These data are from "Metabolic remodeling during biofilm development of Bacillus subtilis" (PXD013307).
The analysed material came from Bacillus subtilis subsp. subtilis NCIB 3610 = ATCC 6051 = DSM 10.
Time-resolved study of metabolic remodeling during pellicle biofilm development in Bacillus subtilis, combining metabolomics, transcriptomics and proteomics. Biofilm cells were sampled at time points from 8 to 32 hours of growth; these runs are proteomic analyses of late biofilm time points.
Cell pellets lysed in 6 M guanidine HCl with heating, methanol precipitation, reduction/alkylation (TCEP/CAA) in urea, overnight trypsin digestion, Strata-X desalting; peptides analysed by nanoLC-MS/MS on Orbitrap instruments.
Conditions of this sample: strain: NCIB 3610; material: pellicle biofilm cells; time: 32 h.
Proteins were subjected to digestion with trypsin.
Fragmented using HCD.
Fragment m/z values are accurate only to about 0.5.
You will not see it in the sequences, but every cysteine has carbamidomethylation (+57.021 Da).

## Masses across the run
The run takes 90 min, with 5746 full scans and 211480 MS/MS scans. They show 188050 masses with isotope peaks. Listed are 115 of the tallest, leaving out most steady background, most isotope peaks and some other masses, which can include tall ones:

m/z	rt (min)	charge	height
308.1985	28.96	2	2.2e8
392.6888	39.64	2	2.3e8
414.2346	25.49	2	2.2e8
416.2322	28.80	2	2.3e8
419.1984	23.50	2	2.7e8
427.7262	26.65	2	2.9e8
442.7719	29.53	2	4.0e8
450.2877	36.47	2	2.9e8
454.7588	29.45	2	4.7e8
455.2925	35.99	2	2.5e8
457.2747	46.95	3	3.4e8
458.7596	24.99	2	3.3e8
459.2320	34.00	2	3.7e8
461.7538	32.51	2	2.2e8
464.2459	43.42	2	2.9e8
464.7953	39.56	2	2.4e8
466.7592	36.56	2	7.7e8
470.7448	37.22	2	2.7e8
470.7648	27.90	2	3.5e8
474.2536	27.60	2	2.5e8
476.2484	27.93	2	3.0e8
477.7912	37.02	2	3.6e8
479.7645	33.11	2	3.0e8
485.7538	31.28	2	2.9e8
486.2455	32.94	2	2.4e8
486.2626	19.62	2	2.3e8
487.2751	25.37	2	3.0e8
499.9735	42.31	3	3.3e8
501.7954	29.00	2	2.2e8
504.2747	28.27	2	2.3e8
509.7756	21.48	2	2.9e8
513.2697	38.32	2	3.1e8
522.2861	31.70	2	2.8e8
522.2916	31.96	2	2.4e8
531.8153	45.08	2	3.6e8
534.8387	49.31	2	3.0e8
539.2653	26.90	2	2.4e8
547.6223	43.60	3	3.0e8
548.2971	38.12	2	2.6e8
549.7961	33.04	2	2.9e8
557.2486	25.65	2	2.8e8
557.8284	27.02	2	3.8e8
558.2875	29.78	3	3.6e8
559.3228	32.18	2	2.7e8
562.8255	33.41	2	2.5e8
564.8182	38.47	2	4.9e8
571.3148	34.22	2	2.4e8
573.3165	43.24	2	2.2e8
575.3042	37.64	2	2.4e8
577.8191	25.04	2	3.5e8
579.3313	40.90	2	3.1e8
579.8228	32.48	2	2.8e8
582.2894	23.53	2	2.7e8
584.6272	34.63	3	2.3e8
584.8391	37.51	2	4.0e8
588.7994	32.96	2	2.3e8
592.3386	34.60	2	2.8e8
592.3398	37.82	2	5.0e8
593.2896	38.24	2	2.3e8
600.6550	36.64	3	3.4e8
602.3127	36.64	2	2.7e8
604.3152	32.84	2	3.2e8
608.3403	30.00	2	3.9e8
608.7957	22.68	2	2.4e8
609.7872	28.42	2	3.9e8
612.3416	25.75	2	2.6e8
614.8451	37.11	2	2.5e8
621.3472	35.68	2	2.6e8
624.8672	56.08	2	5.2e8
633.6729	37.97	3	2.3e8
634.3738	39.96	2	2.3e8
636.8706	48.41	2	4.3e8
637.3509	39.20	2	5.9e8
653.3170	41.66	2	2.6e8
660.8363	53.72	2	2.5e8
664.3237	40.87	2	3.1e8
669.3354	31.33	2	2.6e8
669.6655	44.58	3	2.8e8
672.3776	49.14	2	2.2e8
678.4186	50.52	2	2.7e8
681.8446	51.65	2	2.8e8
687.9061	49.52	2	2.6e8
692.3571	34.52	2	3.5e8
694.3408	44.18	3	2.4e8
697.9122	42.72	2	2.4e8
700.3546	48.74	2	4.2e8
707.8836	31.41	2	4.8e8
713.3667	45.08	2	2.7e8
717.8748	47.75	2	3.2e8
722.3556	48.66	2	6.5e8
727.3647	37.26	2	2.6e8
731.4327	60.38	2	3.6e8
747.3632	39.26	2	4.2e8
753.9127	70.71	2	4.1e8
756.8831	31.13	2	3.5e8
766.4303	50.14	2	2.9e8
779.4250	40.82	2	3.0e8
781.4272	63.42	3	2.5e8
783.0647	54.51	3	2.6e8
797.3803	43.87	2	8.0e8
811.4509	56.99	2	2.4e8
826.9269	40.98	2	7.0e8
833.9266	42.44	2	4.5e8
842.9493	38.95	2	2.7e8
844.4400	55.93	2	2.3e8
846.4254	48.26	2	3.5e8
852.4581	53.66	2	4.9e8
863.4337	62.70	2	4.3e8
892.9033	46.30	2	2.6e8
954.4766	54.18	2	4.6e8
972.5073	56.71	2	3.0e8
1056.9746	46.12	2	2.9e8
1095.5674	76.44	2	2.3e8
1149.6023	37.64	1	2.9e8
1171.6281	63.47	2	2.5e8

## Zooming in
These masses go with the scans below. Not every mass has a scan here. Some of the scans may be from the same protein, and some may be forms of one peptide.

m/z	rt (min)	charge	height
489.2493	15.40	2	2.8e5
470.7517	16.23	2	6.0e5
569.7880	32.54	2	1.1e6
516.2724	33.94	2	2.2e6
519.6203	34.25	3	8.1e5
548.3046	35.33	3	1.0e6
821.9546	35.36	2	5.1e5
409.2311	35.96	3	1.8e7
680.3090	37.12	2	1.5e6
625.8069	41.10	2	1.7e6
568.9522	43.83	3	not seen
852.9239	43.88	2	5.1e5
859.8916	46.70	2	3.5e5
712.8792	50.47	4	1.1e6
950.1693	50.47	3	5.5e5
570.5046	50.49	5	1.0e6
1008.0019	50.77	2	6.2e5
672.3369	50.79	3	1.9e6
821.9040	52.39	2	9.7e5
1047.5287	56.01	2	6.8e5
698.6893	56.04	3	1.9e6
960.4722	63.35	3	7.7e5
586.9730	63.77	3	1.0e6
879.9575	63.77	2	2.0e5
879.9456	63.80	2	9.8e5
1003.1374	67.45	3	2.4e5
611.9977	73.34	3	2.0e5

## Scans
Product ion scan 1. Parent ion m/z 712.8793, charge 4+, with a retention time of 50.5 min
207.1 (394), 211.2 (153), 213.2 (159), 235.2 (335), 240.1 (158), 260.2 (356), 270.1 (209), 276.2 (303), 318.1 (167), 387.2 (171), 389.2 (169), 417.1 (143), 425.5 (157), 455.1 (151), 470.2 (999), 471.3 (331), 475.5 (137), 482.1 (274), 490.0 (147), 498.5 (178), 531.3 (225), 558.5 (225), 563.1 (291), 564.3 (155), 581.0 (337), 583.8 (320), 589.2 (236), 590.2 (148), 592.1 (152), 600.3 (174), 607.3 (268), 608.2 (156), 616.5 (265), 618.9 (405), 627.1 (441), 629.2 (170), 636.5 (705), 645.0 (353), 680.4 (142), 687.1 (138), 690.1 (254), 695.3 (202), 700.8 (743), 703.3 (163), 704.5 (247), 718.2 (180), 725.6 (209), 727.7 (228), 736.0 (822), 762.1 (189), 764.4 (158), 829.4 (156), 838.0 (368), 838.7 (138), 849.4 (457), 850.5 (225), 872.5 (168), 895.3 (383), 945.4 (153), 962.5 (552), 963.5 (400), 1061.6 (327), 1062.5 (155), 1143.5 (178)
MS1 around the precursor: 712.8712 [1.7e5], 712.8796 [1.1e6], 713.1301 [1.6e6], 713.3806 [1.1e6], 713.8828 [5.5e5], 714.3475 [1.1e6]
Candidate peptides:
1. FSSGLHHETFQQAFGLVLNQHPILK (prob. 99%)
From: Polyketide synthase PksJ (pksJ, P40806)
Peak assignments:
m/z 207.1: a2
m/z 260.2: y2
m/z 470.2: y4
m/z 471.3: y4 M+1
m/z 531.3: y9^2
m/z 607.3: y5
m/z 616.5: y11^2
m/z 629.2: b6
m/z 636.5: b11^2
m/z 690.1: y12^2
m/z 695.3: y18^3
m/z 700.8: b12^2
m/z 725.6: y13^2
m/z 736.0: b13^2
m/z 838.0: b15^2
m/z 849.4: y7
m/z 850.5: y7 M+1
m/z 895.3: b8
m/z 945.4: y8-17
m/z 962.5: y8
m/z 963.5: y8 M+1
m/z 1061.6: y9
m/z 1062.5: y9 M+1
m/z 1143.5: b10

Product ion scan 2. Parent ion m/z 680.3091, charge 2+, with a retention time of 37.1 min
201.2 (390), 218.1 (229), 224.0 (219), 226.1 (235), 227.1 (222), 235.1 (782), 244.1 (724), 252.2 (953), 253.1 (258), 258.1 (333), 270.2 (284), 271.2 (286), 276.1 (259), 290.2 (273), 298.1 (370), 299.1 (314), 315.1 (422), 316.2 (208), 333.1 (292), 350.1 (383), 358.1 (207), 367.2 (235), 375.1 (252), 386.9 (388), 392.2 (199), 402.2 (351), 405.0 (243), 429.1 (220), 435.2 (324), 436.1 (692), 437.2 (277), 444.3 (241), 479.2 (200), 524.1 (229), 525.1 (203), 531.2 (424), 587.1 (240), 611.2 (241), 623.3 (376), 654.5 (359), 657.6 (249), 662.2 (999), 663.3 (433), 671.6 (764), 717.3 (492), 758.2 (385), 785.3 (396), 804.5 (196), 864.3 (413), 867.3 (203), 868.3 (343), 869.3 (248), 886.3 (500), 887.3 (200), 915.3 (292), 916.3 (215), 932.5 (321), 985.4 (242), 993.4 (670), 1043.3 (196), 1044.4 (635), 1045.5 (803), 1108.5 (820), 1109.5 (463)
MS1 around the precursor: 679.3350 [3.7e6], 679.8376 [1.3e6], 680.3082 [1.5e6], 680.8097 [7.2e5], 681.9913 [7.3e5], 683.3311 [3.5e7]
Candidate peptides:
1. NHDEFWENLR (prob. 99%)
From: Polyketide synthase PksJ (pksJ, P40806)
Peak assignments:
m/z 224.0: a2
m/z 252.2: b2
m/z 271.2: y2-17
m/z 367.2: b3
m/z 402.2: y3
m/z 479.2: b4-17
m/z 531.2: y4
m/z 623.3: y9^2
m/z 671.6: precursor-18^2
m/z 717.3: y5
m/z 864.3: y6
m/z 993.4: y7
m/z 1108.5: y8
m/z 1109.5: y8 M+1

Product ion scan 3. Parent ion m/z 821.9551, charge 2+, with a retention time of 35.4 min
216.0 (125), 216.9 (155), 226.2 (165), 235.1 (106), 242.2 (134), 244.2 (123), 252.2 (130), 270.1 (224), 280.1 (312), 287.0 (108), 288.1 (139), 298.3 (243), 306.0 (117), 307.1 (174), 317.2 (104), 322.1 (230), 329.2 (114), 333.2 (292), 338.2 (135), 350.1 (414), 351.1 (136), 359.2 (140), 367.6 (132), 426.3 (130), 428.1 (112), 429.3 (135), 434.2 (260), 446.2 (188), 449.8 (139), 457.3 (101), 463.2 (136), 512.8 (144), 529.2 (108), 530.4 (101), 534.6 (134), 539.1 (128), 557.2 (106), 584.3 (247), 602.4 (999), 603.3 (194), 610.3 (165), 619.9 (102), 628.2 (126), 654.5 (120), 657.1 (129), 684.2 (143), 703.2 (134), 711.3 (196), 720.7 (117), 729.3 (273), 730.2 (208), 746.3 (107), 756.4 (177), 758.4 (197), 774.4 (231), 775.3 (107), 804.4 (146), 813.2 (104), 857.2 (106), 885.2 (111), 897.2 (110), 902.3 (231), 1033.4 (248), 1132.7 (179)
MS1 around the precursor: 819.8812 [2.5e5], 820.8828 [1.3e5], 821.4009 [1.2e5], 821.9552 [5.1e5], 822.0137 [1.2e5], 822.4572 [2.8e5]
Candidate peptides:
1. AIKPTVMQATPATWK (prob. 99%)
From: Polyketide synthase PksJ (pksJ, P40806)
Peak assignments:
m/z 333.2: y2
m/z 434.2: y3
m/z 584.3: y5-18
m/z 602.4: y5
m/z 603.3: y5 M+1
m/z 610.3: b6
m/z 703.2: y6
m/z 756.4: y7-18
m/z 774.4: y7
m/z 775.3: y7 M+1
m/z 813.2: precursor-18^2
m/z 902.3: y8
m/z 1033.4: y9
m/z 1132.7: y10

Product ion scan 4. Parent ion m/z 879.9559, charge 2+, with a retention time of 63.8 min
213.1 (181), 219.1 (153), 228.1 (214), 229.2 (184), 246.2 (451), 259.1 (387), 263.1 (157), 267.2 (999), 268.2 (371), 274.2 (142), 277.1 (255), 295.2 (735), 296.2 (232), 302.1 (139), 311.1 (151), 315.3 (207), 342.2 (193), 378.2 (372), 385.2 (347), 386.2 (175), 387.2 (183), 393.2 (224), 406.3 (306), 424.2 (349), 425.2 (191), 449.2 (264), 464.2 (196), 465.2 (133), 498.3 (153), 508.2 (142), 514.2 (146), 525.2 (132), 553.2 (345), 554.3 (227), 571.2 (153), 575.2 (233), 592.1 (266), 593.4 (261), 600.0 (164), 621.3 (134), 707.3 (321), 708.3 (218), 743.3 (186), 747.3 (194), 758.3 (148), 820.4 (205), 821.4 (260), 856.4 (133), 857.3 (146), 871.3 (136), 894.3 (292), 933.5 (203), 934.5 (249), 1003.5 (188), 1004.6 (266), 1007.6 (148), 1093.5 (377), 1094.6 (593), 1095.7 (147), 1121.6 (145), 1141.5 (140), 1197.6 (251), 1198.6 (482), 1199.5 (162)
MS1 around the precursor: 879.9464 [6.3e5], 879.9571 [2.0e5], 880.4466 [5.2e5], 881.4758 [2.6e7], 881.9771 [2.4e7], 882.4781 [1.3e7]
Candidate peptides:
1. FDDAIGHFLNMLPIR (prob. 90%)
From: Polyketide synthase PksJ (pksJ, P40806)
Peak assignments:
m/z 263.1: b2
m/z 378.2: b3
m/z 385.2: y3
m/z 449.2: b4
m/z 498.3: y4
m/z 743.3: y6
m/z 856.4: y7
m/z 871.3: precursor-18^2
m/z 1003.5: y8
m/z 1197.6: y10

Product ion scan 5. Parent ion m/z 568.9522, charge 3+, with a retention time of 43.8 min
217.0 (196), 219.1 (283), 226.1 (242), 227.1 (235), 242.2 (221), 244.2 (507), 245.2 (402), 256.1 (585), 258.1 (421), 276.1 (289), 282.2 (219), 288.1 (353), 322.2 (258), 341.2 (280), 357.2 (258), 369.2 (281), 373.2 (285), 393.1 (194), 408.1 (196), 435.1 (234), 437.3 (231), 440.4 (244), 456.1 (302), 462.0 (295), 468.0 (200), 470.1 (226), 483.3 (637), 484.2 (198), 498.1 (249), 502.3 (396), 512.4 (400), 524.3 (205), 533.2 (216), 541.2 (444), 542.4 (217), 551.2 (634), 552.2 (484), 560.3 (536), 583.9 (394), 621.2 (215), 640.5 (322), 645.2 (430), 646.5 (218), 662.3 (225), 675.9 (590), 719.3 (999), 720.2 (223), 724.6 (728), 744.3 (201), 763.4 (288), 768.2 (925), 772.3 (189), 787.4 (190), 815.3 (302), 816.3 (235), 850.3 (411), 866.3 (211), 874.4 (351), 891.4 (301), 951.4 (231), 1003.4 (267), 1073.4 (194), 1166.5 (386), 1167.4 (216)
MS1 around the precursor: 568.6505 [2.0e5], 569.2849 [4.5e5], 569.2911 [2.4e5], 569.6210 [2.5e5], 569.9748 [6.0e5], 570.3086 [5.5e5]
Candidate peptides:
1. AVSPAIYHDFAAWEK (prob. 99%)
From: Polyketide synthase PksJ (pksJ, P40806)
Peak assignments:
m/z 258.1: b3
m/z 276.1: y2
m/z 462.0: y3
m/z 483.3: y12^3
m/z 502.3: y8^2
m/z 512.4: y13^3
m/z 533.2: y4
m/z 551.2: b10^2
m/z 583.9: y9^2
m/z 640.5: y10^2
m/z 675.9: y11^2
m/z 724.6: y12^2
m/z 768.2: y13^2
m/z 866.3: y7
m/z 1003.4: y8
m/z 1166.5: y9
m/z 1167.4: y9 M+1

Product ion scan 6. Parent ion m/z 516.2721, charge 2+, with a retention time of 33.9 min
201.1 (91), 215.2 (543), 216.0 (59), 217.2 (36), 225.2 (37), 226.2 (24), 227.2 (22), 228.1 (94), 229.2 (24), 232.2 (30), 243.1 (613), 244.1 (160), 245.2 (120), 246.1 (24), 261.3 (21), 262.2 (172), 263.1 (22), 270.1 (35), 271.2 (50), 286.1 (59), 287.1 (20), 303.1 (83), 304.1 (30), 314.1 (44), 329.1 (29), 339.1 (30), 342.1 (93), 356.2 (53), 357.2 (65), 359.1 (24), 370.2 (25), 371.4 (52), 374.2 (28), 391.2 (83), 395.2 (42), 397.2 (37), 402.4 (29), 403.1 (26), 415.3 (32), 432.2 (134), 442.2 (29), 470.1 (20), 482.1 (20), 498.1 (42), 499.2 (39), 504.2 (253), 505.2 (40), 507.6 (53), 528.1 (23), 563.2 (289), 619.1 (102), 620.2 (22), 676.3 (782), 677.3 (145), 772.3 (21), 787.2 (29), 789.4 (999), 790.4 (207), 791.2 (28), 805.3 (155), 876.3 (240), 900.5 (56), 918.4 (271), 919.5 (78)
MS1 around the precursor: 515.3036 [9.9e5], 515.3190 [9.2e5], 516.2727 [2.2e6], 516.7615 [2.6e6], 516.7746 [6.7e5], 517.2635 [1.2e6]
Candidate peptides:
1. IELGDIESR (prob. 99%)
From: Polyketide synthase PksJ (pksJ, P40806)
Peak assignments:
m/z 215.2: a2
m/z 225.2: b2-18
m/z 243.1: b2
m/z 262.2: y2
m/z 356.2: b3
m/z 374.2: y3-17
m/z 391.2: y3
m/z 504.2: y4
m/z 505.2: y4 M+1
m/z 528.1: b5
m/z 619.1: y5
m/z 620.2: y5 M+1
m/z 676.3: y6
m/z 677.3: y6 M+1
m/z 789.4: y7
m/z 790.4: y7 M+1
m/z 918.4: y8
m/z 919.5: y8 M+1

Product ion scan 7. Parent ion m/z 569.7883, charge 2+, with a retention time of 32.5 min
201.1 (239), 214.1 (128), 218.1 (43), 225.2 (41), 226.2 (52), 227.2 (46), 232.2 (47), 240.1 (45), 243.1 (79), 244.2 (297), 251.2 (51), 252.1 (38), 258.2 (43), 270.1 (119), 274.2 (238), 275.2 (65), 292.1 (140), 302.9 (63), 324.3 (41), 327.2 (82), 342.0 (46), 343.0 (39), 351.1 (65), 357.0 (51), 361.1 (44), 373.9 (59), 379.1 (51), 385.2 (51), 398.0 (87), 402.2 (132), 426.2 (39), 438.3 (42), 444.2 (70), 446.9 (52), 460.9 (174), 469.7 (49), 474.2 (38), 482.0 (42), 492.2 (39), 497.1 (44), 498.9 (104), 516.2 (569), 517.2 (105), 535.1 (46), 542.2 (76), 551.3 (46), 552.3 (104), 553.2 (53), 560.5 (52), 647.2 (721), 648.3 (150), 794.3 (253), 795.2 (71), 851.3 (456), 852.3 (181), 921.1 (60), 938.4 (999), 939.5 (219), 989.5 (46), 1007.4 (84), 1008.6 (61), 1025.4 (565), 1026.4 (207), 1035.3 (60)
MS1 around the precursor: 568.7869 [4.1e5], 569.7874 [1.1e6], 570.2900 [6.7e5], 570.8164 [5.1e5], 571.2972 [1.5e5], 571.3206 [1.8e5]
Candidate peptides:
1. LSSGFMNQVR (prob. 99%)
From: Polyketide synthase PksJ (pksJ, P40806)
Peak assignments:
m/z 201.1: b2
m/z 270.1: b3-18
m/z 274.2: y2
m/z 327.2: b4-18
m/z 385.2: y3-17
m/z 398.0: y6^2
m/z 402.2: y3
m/z 426.2: y7^2
m/z 460.9: y8-18^2
m/z 469.7: y8^2
m/z 474.2: b5-18
m/z 492.2: b5
m/z 516.2: y4
m/z 517.2: y4 M+1
m/z 647.2: y5
m/z 648.3: y5 M+1
m/z 794.3: y6
m/z 795.2: y6 M+1
m/z 851.3: y7
m/z 852.3: y7 M+1
m/z 938.4: y8
m/z 939.5: y8 M+1
m/z 1007.4: y9-18
m/z 1008.6: y9-18 M+1
m/z 1025.4: y9
m/z 1026.4: y9 M+1

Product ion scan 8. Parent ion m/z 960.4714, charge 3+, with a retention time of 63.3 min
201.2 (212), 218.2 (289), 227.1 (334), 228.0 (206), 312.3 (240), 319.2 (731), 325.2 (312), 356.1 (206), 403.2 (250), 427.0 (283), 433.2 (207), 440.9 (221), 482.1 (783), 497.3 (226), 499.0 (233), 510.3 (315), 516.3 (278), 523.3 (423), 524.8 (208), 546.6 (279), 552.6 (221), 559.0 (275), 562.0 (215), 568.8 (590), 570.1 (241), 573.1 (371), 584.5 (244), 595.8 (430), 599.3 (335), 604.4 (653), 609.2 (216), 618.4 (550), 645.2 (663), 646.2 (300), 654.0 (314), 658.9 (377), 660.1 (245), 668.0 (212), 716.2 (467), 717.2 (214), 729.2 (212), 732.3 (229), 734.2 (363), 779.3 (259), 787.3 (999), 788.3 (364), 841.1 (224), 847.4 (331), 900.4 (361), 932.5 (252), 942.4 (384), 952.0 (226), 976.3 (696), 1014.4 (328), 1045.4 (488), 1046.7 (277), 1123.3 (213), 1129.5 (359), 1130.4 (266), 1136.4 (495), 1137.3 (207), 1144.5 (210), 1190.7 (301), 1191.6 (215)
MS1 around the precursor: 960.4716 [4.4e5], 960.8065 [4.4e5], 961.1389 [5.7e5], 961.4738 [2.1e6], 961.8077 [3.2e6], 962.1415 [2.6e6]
Candidate peptides:
1. LSEHPGILECVVVADMDNLAAYYTAK (prob. 99%)
From: Polyketide synthase PksJ (pksJ, P40806)
Peak assignments:
m/z 319.2: y3
m/z 482.1: y4
m/z 568.8: b10^2
m/z 618.4: b11^2
m/z 645.2: y5
m/z 646.2: y5 M+1
m/z 668.0: b12^2
m/z 716.2: y6
m/z 734.2: b7
m/z 787.3: y7
m/z 788.3: y7 M+1
m/z 847.4: b8
m/z 900.4: y8
m/z 976.3: b9
m/z 1014.4: y9
m/z 1129.5: y10
m/z 1130.4: y10 M+1
m/z 1136.4: b10
m/z 1137.3: b10 M+1

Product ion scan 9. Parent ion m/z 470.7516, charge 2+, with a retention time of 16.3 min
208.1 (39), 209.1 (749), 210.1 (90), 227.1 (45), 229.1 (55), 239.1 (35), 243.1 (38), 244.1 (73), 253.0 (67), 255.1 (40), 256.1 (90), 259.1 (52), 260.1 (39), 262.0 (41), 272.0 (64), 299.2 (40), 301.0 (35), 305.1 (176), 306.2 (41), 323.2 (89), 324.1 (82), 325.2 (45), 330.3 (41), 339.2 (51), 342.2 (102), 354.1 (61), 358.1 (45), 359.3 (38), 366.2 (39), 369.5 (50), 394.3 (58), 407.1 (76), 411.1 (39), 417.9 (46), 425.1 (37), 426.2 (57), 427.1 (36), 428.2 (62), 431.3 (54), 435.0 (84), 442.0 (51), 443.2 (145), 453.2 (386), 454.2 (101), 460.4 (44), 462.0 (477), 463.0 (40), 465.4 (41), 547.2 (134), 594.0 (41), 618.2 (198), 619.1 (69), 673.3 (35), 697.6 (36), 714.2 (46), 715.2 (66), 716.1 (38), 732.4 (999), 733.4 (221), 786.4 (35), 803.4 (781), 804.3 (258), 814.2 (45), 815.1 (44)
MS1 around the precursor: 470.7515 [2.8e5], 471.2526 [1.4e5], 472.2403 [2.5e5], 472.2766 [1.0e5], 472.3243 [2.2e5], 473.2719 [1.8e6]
Candidate peptides:
1. HANASLTAR (prob. 99%)
From: Polyketide synthase PksJ (pksJ, P40806)
Peak assignments:
m/z 209.1: b2
m/z 229.1: y2-17
m/z 305.1: b3-18
m/z 323.2: b3
m/z 443.2: y4-17
m/z 453.2: a5
m/z 462.0: precursor-18^2
m/z 547.2: y5
m/z 618.2: y6
m/z 619.1: y6 M+1
m/z 732.4: y7
m/z 733.4: y7 M+1
m/z 786.4: y8-17
m/z 803.4: y8
m/z 804.3: y8 M+1

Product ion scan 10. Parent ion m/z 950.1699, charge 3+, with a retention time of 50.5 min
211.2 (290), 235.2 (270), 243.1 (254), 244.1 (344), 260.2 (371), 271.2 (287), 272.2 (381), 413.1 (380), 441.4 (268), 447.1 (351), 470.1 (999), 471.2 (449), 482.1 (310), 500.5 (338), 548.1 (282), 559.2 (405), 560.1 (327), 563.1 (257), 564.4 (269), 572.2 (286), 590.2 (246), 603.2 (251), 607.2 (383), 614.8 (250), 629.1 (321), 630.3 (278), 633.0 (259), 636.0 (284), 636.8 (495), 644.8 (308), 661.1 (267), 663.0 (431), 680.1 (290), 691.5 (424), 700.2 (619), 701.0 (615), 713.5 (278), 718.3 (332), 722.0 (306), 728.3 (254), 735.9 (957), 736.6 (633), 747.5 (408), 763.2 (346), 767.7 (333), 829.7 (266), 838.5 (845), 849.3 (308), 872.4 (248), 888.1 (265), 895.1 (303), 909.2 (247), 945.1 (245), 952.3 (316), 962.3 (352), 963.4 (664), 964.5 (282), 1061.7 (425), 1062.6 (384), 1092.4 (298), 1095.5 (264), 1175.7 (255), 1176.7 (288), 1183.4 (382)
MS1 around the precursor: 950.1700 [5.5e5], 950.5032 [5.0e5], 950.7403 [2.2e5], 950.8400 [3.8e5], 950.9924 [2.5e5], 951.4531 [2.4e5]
The same neutral mass as scan 1, in a different charge state and at about the same time. The peaks in common include scan 1's b6, b13^2, y2, y4, y5, y7, y8 and y9.
Candidate peptides:
1. FSSGLHHETFQQAFGLVLNQHPILK (prob. 99%)
From: Polyketide synthase PksJ (pksJ, P40806)
Peak assignments:
m/z 235.2: b2
m/z 243.1: y2-17
m/z 260.2: y2
m/z 470.1: y4
m/z 572.2: b10^2
m/z 590.2: y5-17
m/z 607.2: y5
m/z 629.1: b6
m/z 700.2: b12^2
m/z 735.9: b13^2
m/z 849.3: y7
m/z 872.4: y23^3
m/z 962.3: y8
m/z 1061.7: y9

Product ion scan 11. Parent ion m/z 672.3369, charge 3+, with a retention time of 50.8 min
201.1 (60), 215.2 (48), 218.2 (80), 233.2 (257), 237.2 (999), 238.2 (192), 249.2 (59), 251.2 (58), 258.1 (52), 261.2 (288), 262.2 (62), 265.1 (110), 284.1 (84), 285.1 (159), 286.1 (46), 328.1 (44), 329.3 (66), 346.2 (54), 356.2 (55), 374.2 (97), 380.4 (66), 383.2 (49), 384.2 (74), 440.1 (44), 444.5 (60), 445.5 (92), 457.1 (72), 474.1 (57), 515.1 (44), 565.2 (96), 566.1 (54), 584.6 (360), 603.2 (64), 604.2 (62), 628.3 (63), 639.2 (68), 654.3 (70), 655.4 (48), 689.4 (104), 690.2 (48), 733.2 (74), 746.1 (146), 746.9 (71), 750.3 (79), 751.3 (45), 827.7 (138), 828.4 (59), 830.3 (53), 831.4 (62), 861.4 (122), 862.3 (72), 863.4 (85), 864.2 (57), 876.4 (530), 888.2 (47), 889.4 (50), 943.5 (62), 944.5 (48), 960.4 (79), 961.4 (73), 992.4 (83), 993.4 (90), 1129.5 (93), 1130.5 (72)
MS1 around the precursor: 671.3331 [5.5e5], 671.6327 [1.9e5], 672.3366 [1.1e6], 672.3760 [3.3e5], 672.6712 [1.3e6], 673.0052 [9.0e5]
Candidate peptides:
1. TYPYITFHELFEQQAK (prob. 99%)
From: Polyketide synthase PksJ (pksJ, P40806)
Peak assignments:
m/z 201.1: y2-17
m/z 218.2: y2
m/z 237.2: a2
m/z 265.1: b2
m/z 328.1: y3-18
m/z 346.2: y3
m/z 474.1: y4
m/z 565.2: y9^2
m/z 584.6: y14^3
m/z 603.2: y5
m/z 689.4: y11^2
m/z 746.1: y12^2
m/z 750.3: y6
m/z 751.3: y6 M+1
m/z 827.7: y13^2
m/z 863.4: y7
m/z 864.2: y7 M+1
m/z 876.4: y14^2
m/z 992.4: y8
m/z 1129.5: y9
m/z 1130.5: y9 M+1

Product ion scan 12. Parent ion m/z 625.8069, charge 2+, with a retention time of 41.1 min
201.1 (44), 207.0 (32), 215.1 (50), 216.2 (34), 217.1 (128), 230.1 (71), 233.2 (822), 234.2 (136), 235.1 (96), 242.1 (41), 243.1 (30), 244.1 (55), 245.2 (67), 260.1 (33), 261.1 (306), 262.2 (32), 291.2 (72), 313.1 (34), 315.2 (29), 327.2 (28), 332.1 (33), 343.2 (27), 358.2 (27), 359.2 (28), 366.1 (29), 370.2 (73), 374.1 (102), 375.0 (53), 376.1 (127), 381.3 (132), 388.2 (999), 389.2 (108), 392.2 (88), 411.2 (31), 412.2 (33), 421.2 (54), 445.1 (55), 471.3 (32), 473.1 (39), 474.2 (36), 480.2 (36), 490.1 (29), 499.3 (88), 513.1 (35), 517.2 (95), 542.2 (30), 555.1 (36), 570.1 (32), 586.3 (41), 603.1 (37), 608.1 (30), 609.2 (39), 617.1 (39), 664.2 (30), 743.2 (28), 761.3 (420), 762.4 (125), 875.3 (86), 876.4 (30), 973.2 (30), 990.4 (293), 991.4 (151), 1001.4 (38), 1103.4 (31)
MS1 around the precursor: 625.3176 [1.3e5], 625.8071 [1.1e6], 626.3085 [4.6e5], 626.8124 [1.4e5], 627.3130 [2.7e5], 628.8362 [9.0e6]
Candidate peptides:
1. FIDNPFEPGSK (prob. 99%)
From: Polyketide synthase PksJ (pksJ, P40806)
Peak assignments:
m/z 217.1: y2-17
m/z 233.2: a2
m/z 261.1: b2
m/z 291.2: y3
m/z 358.2: b3-18
m/z 370.2: y4-18
m/z 376.1: b3
m/z 381.3: y7^2
m/z 388.2: y4
m/z 389.2: y4 M+1
m/z 473.1: b4-17
m/z 490.1: b4
m/z 499.3: y5-18
m/z 517.2: y5
m/z 664.2: y6
m/z 743.2: y7-18
m/z 761.3: y7
m/z 762.4: y7 M+1
m/z 875.3: y8
m/z 876.4: y8 M+1
m/z 990.4: y9
m/z 991.4: y9 M+1
m/z 1103.4: y10

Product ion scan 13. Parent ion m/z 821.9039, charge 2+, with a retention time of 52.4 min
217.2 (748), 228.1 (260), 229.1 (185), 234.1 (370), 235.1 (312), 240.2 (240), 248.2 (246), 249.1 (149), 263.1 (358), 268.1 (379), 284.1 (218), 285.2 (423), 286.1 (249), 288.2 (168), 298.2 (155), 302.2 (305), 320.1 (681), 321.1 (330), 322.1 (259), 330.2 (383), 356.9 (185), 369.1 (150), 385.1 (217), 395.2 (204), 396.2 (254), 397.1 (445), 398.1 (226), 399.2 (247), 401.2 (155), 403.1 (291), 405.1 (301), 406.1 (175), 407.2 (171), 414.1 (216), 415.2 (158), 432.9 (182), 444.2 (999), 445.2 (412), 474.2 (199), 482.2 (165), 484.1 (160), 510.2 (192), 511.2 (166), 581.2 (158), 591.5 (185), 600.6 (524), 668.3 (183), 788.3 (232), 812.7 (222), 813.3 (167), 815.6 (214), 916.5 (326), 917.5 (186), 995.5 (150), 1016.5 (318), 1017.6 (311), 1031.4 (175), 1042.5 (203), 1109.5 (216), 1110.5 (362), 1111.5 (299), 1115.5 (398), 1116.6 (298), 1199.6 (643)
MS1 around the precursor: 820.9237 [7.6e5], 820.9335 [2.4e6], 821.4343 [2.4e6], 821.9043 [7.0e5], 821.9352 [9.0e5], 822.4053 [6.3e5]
Candidate peptides:
1. SELNPADTFSSFISK (prob. 99%)
From: Polyketide synthase PksJ (pksJ, P40806)
Peak assignments:
m/z 217.2: b2
m/z 234.1: y2
m/z 302.2: a3
m/z 330.2: b3
m/z 444.2: b4
m/z 445.2: b4 M+1
m/z 581.2: y5
m/z 600.6: y11^2
m/z 668.3: y6
m/z 815.6: y7
m/z 916.5: y8
m/z 917.5: y8 M+1
m/z 1031.4: y9
m/z 1199.6: y11

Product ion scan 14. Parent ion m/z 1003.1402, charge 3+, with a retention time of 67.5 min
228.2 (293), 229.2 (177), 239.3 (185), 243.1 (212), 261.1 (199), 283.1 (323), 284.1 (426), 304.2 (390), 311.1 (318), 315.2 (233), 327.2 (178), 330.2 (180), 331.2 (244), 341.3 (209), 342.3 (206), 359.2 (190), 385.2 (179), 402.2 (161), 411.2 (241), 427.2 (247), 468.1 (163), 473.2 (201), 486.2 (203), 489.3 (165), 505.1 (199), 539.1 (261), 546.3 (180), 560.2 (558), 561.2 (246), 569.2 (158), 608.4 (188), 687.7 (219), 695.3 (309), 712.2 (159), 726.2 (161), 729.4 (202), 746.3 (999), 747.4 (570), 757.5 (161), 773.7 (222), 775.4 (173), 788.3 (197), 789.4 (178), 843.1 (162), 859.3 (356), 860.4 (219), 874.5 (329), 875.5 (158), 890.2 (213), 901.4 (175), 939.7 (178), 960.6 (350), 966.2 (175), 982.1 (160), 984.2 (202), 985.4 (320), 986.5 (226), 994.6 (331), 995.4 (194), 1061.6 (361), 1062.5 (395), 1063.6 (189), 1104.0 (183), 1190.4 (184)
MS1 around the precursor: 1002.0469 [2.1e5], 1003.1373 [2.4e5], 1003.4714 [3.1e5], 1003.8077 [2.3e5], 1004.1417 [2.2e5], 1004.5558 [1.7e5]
Candidate peptides:
1. YFLDTGSEAWNMFGPTETTIWSAVQR (prob. 90%)
From: Polyketide synthase PksJ (pksJ, P40806)
Peak assignments:
m/z 283.1: a2
m/z 311.1: b2
m/z 385.2: y3-17
m/z 402.2: y3
m/z 473.2: y4
m/z 539.1: b4
m/z 560.2: y5
m/z 561.2: y5 M+1
m/z 746.3: y6
m/z 747.4: y6 M+1
m/z 859.3: y7
m/z 860.4: y7 M+1
m/z 960.6: y8
m/z 966.2: b9-18
m/z 984.2: b9
m/z 1061.6: y9
m/z 1190.4: y10

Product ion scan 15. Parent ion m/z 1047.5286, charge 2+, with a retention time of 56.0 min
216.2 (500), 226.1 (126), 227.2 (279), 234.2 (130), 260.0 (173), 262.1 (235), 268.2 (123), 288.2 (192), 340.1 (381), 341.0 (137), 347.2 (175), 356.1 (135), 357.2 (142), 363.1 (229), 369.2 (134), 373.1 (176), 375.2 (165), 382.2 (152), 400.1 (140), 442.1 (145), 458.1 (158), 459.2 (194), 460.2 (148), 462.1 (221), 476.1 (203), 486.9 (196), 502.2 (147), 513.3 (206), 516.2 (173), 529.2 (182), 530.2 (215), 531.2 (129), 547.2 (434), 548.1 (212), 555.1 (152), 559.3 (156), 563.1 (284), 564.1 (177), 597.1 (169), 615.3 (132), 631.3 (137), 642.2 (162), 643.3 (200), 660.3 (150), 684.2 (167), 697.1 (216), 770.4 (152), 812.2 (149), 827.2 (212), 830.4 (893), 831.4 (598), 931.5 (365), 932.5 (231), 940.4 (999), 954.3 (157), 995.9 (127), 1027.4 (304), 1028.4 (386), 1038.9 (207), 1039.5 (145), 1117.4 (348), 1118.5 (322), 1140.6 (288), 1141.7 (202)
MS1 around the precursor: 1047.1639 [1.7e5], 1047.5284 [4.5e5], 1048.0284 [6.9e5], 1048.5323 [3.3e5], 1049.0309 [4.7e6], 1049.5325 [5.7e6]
Candidate peptides:
1. ALTNFLVSMGETPGLTAEDK (prob. 99%)
From: Polyketide synthase PksJ (pksJ, P40806)
Peak assignments:
m/z 262.1: y2
m/z 268.2: b3-18
m/z 373.1: y3-18
m/z 382.2: b4-18
m/z 400.1: b4
m/z 462.1: y4
m/z 529.2: b5-18
m/z 530.2: b5-17
m/z 547.2: b5
m/z 548.1: b5 M+1
m/z 559.3: y11^2
m/z 563.1: y5
m/z 643.3: b6-17
m/z 660.3: b6
m/z 830.4: y8
m/z 831.4: y8 M+1
m/z 931.5: y9
m/z 932.5: y9 M+1
m/z 1117.4: y11

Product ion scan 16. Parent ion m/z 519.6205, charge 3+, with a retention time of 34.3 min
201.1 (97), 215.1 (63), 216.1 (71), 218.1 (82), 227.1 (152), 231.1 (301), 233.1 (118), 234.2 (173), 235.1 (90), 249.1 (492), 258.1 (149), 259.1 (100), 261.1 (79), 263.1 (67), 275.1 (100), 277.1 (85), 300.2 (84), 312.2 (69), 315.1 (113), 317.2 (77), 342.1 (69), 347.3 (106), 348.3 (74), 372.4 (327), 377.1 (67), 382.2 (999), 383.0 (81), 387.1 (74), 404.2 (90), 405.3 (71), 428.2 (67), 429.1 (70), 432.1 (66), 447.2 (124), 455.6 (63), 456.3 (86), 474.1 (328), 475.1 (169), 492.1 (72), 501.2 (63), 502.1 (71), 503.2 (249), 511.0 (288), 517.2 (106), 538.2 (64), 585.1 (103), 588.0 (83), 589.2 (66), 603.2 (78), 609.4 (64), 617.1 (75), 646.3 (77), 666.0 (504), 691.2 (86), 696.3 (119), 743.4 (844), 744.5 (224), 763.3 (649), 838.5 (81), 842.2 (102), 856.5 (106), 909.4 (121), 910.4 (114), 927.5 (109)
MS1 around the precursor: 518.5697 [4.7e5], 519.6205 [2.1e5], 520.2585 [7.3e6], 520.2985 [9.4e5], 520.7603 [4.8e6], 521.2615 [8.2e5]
Candidate peptides:
1. ILCGGEALPETLKR (prob. 99%)
From: Polyketide synthase PksJ (pksJ, P40806)
Peak assignments:
m/z 227.1: b2
m/z 342.1: b7-18^2
m/z 387.1: b3
m/z 447.2: b9-18^2
m/z 456.3: b9^2
m/z 501.2: b5
m/z 517.2: y4
m/z 646.3: y5
m/z 666.0: y12^2
m/z 743.4: y6
m/z 744.5: y6 M+1
m/z 838.5: y7-18
m/z 856.5: y7
m/z 927.5: y8

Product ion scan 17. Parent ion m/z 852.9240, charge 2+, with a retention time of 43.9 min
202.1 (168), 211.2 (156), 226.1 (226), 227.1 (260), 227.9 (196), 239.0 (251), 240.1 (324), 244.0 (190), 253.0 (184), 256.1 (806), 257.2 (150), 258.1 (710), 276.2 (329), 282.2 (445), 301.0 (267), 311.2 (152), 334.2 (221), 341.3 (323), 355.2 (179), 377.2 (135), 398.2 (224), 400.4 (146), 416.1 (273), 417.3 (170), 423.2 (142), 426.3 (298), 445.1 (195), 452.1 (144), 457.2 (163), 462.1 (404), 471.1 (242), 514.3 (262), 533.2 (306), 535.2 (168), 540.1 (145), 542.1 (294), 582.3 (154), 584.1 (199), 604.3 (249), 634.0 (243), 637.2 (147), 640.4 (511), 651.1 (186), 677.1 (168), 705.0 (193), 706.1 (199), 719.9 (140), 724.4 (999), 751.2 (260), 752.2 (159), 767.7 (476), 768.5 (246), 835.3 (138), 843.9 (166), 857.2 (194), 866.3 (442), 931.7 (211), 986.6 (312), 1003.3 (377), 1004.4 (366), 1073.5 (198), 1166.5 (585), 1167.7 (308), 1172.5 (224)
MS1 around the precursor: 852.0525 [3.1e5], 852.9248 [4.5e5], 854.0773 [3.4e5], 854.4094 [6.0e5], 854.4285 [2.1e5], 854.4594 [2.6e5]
Same neutral mass as scan 5, in a different charge state and at about the same time. Recurring here: that scan's y2, y3, y4, y7, y8, y9, y10^2 and y12^2.
Candidate peptides:
1. AVSPAIYHDFAAWEK (prob. 99%)
From: Polyketide synthase PksJ (pksJ, P40806)
Peak assignments:
m/z 240.1: b3-18
m/z 258.1: b3
m/z 276.2: y2
m/z 355.2: b4
m/z 398.2: a5
m/z 426.3: b5
m/z 445.1: y3-17
m/z 462.1: y3
m/z 533.2: y4
m/z 604.3: y5
m/z 640.4: y10^2
m/z 724.4: y12^2
m/z 751.2: y6
m/z 752.2: y6 M+1
m/z 767.7: y13^2
m/z 843.9: precursor-18^2
m/z 866.3: y7
m/z 1003.3: y8
m/z 1166.5: y9
m/z 1167.7: y9 M+1
m/z 1172.5: b11

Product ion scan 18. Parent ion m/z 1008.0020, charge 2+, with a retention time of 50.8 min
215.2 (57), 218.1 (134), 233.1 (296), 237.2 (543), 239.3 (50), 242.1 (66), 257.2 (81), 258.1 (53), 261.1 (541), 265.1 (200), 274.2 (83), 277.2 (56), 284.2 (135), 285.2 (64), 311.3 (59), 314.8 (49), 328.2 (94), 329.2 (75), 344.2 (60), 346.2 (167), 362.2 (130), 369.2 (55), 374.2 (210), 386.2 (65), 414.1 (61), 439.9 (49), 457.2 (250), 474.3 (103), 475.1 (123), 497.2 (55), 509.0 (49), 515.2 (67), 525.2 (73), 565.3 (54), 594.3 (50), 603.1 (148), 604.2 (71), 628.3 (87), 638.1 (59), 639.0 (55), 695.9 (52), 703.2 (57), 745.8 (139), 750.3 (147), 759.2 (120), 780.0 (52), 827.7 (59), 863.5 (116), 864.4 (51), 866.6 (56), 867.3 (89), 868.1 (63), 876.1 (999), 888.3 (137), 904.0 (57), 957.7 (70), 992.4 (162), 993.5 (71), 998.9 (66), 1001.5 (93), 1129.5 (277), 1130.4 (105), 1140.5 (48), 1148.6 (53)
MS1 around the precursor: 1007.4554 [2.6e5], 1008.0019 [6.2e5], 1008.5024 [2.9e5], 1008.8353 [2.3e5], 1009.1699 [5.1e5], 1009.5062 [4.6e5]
The same neutral mass as scan 11, at another charge and at about the same time. The peaks in common include scan 11's y5, y6, y7, y8, y9, y9^2, y12^2 and y14^2.
Candidate peptides:
1. TYPYITFHELFEQQAK (prob. 99%)
From: Polyketide synthase PksJ (pksJ, P40806)
Peak assignments:
m/z 218.1: y2
m/z 237.2: a2
m/z 265.1: b2
m/z 328.2: y3-18
m/z 344.2: b3-18
m/z 346.2: y3
m/z 362.2: b3
m/z 457.2: y4-17
m/z 474.3: y4
m/z 497.2: a4
m/z 525.2: b4
m/z 565.3: y9^2
m/z 603.1: y5
m/z 604.2: y5 M+1
m/z 745.8: y12^2
m/z 750.3: y6
m/z 863.5: y7
m/z 864.4: y7 M+1
m/z 876.1: y14^2
m/z 992.4: y8
m/z 993.5: y8 M+1
m/z 998.9: precursor-18^2
m/z 1129.5: y9
m/z 1130.4: y9 M+1

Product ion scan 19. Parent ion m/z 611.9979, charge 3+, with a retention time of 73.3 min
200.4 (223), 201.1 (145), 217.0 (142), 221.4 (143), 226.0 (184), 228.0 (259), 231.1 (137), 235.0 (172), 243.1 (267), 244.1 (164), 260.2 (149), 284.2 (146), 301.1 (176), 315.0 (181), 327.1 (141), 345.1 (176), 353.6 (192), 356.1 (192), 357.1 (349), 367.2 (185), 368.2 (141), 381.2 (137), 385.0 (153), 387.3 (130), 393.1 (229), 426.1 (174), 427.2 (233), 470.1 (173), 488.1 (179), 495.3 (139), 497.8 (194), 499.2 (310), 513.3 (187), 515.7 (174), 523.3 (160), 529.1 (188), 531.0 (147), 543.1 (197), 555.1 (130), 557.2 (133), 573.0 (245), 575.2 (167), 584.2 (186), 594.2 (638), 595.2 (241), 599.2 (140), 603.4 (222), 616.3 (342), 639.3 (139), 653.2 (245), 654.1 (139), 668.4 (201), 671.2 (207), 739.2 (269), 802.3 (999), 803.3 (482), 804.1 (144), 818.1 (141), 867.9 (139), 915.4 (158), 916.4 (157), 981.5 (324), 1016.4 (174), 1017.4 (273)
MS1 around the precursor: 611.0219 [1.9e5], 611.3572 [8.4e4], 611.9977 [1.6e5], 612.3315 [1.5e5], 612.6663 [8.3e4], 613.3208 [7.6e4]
Candidate peptides:
1. NIQDTVFTIWQEVLK (prob. 99%)
From: Polyketide synthase PksJ (pksJ, P40806)
Peak assignments:
m/z 228.0: b2
m/z 243.1: y2-17
m/z 260.2: y2
m/z 356.1: b3
m/z 488.1: y4
m/z 555.1: b5-17
m/z 616.3: y5
m/z 671.2: b6
m/z 802.3: y6
m/z 803.3: y6 M+1
m/z 915.4: y7

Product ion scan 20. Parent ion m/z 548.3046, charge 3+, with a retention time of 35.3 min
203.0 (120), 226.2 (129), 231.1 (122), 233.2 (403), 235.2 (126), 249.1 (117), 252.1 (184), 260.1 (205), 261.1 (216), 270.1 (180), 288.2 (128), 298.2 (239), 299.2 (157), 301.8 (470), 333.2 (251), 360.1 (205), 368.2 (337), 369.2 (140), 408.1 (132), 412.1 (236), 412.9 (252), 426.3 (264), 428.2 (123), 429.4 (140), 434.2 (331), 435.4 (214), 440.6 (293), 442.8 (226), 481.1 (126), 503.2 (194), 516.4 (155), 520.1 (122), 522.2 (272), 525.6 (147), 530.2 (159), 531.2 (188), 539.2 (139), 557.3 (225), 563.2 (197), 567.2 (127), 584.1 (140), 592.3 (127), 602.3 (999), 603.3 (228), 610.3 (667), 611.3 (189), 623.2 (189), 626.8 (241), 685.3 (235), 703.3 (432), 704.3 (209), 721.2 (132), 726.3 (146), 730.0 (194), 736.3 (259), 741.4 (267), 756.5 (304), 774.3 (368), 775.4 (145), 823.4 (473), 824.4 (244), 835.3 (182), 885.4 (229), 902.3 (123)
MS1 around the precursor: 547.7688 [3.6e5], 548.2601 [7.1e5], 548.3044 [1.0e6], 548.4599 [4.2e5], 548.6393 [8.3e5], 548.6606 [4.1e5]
The same neutral mass as scan 3, in a different charge state and at about the same time. The peaks in common include scan 3's b6, y2, y3, y5, y6 and y7.
Candidate peptides:
1. AIKPTVMQATPATWK (prob. 99%)
From: Polyketide synthase PksJ (pksJ, P40806)
Peak assignments:
m/z 301.8: y5^2
m/z 333.2: y2
m/z 434.2: y3
m/z 435.4: b8^2
m/z 567.2: y10^2
m/z 602.3: y5
m/z 603.3: y5 M+1
m/z 610.3: b6
m/z 611.3: b6 M+1
m/z 685.3: y6-18
m/z 703.3: y6
m/z 704.3: y6 M+1
m/z 730.0: y13^2
m/z 741.4: b7
m/z 774.3: y7
m/z 775.4: y7 M+1

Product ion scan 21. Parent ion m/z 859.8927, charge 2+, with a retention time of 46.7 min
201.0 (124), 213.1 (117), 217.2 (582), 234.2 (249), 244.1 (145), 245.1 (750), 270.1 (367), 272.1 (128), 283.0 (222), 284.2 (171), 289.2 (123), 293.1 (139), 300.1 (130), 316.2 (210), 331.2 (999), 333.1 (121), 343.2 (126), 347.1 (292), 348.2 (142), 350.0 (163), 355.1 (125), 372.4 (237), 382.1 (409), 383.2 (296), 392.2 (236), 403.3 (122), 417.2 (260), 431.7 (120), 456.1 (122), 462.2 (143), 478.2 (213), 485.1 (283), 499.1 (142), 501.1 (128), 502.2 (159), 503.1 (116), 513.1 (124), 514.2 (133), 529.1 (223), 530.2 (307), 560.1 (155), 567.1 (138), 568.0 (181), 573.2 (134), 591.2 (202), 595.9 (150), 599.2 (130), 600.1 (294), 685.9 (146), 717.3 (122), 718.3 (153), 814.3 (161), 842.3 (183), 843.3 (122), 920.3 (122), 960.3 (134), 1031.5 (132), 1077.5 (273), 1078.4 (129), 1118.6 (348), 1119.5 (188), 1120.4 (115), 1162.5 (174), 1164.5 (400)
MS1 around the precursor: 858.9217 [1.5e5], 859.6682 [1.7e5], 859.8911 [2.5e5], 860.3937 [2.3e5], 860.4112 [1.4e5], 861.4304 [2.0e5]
Candidate peptides:
1. MLFYSGWENEESVK (prob. 99%)
From: Polyketide synthase PksJ (pksJ, P40806)
Peak assignments:
m/z 217.2: a2
m/z 245.1: b2
m/z 333.1: y3
m/z 392.2: b3
m/z 462.2: y4
m/z 530.2: y9-18^2
m/z 591.2: y5
m/z 1077.5: y9
m/z 1078.4: y9 M+1
m/z 1164.5: y10

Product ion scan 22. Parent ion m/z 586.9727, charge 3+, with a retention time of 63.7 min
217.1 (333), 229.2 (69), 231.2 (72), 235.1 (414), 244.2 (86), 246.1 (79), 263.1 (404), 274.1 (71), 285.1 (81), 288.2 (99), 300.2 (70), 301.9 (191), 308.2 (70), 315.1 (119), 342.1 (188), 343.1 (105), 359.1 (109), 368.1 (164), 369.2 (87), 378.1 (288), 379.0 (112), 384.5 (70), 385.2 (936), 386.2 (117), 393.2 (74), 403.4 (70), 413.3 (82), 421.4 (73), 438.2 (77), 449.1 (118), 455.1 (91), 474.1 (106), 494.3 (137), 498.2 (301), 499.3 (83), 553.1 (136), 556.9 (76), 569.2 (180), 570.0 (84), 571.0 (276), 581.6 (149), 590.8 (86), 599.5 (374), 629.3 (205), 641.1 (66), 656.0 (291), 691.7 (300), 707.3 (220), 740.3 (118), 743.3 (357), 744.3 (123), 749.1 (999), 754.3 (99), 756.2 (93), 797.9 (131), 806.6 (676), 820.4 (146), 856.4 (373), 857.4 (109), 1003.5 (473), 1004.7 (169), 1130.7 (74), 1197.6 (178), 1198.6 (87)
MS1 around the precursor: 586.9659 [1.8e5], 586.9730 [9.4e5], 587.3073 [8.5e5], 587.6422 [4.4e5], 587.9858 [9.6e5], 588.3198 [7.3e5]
Same neutral mass as scan 4, at another charge and at about the same time. The peaks in common include that scan's b3, b4, y3, y4, y6, y7, y8 and y10.
Candidate peptides:
1. FDDAIGHFLNMLPIR (prob. 99%)
From: Polyketide synthase PksJ (pksJ, P40806)
Peak assignments:
m/z 235.1: a2
m/z 263.1: b2
m/z 288.2: y2
m/z 315.1: y5^2
m/z 368.1: y3-17
m/z 378.1: b3
m/z 385.2: y3
m/z 386.2: y3 M+1
m/z 449.1: b4
m/z 498.2: y4
m/z 499.3: y4 M+1
m/z 556.9: b10-18^2
m/z 571.0: y9^2
m/z 599.5: y10^2
m/z 629.3: y5
m/z 656.0: y11^2
m/z 691.7: y12^2
m/z 743.3: y6
m/z 744.3: y6 M+1
m/z 749.1: y13^2
m/z 756.2: b7
m/z 806.6: y14^2
m/z 856.4: y7
m/z 857.4: y7 M+1
m/z 1003.5: y8
m/z 1197.6: y10
m/z 1198.6: y10 M+1

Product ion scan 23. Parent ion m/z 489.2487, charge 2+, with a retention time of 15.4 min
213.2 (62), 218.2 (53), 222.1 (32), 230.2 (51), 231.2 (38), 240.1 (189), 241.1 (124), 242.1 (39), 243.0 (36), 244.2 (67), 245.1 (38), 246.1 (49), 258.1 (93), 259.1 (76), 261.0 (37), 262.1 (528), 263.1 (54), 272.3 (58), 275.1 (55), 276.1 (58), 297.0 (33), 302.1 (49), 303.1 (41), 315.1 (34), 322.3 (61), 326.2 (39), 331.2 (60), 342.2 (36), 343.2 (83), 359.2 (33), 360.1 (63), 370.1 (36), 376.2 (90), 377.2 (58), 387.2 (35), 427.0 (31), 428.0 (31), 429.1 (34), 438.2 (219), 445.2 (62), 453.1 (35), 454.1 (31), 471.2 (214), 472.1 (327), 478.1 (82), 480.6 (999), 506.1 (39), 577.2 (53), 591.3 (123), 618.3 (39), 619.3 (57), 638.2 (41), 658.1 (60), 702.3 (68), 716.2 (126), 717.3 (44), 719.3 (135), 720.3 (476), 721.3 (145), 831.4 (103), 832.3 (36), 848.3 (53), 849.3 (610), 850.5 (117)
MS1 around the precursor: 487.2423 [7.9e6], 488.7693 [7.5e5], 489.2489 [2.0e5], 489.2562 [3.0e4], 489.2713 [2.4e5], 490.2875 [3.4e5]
Candidate peptides:
1. KEELTDSR (prob. 98%)
From: Polyketide synthase PksJ (pksJ, P40806)
Peak assignments:
m/z 230.2: a2
m/z 240.1: b2-18
m/z 244.2: y2-18
m/z 258.1: b2
m/z 262.1: y2
m/z 360.1: y3-17
m/z 370.1: b3-17
m/z 387.2: b3
m/z 478.1: y4
m/z 480.6: precursor-18^2
m/z 591.3: y5
m/z 702.3: y6-18
m/z 716.2: b6
m/z 717.3: b6 M+1
m/z 720.3: y6
m/z 721.3: y6 M+1
m/z 831.4: y7-18
m/z 849.3: y7

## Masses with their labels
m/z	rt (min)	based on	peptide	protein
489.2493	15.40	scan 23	KEELTDSR	pksJ
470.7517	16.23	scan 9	HANASLTAR	pksJ
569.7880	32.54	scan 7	LSSGFMNQVR	pksJ
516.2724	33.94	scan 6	IELGDIESR	pksJ
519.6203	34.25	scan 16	ILCGGEALPETLKR	pksJ
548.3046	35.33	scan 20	AIKPTVMQATPATWK	pksJ
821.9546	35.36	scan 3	AIKPTVMQATPATWK	pksJ
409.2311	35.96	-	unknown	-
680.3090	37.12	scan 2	NHDEFWENLR	pksJ
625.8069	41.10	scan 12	FIDNPFEPGSK	pksJ
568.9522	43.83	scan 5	AVSPAIYHDFAAWEK	pksJ
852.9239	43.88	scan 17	AVSPAIYHDFAAWEK	pksJ
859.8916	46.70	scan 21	MLFYSGWENEESVK	pksJ
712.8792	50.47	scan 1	FSSGLHHETFQQAFGLVLNQHPILK	pksJ
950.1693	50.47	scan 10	FSSGLHHETFQQAFGLVLNQHPILK	pksJ
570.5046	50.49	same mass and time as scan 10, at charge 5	FSSGLHHETFQQAFGLVLNQHPILK	pksJ
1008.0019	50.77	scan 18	TYPYITFHELFEQQAK	pksJ
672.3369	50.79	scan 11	TYPYITFHELFEQQAK	pksJ
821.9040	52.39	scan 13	SELNPADTFSSFISK	pksJ
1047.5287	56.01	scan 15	ALTNFLVSMGETPGLTAEDK	pksJ
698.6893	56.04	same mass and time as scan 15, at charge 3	ALTNFLVSMGETPGLTAEDK	pksJ
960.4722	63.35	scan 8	LSEHPGILECVVVADMDNLAAYYTAK	pksJ
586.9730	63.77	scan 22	FDDAIGHFLNMLPIR	pksJ
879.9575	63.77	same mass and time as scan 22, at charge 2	FDDAIGHFLNMLPIR	pksJ
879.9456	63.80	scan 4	FDDAIGHFLNMLPIR	pksJ
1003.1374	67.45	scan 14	YFLDTGSEAWNMFGPTETTIWSAVQR	pksJ
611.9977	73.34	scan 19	NIQDTVFTIWQEVLK	pksJ

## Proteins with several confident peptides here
- Scans 1, 2, 3, 4, 5, 6, 7, 8, 9, 10, 11, 12, 13, 14, 15, 16, 17, 18, 19, 20, 21, 22 and 23: 18 peptides of Polyketide synthase PksJ (pksJ, P40806). These scans cover residues 724-748, 854-868, 917-926, 971-1000, 1150-1165, 1323-1342, 1388-1456, 1507-1525, 1558-1601, 1658-1672 and 1777-1786 of its 5043 residues.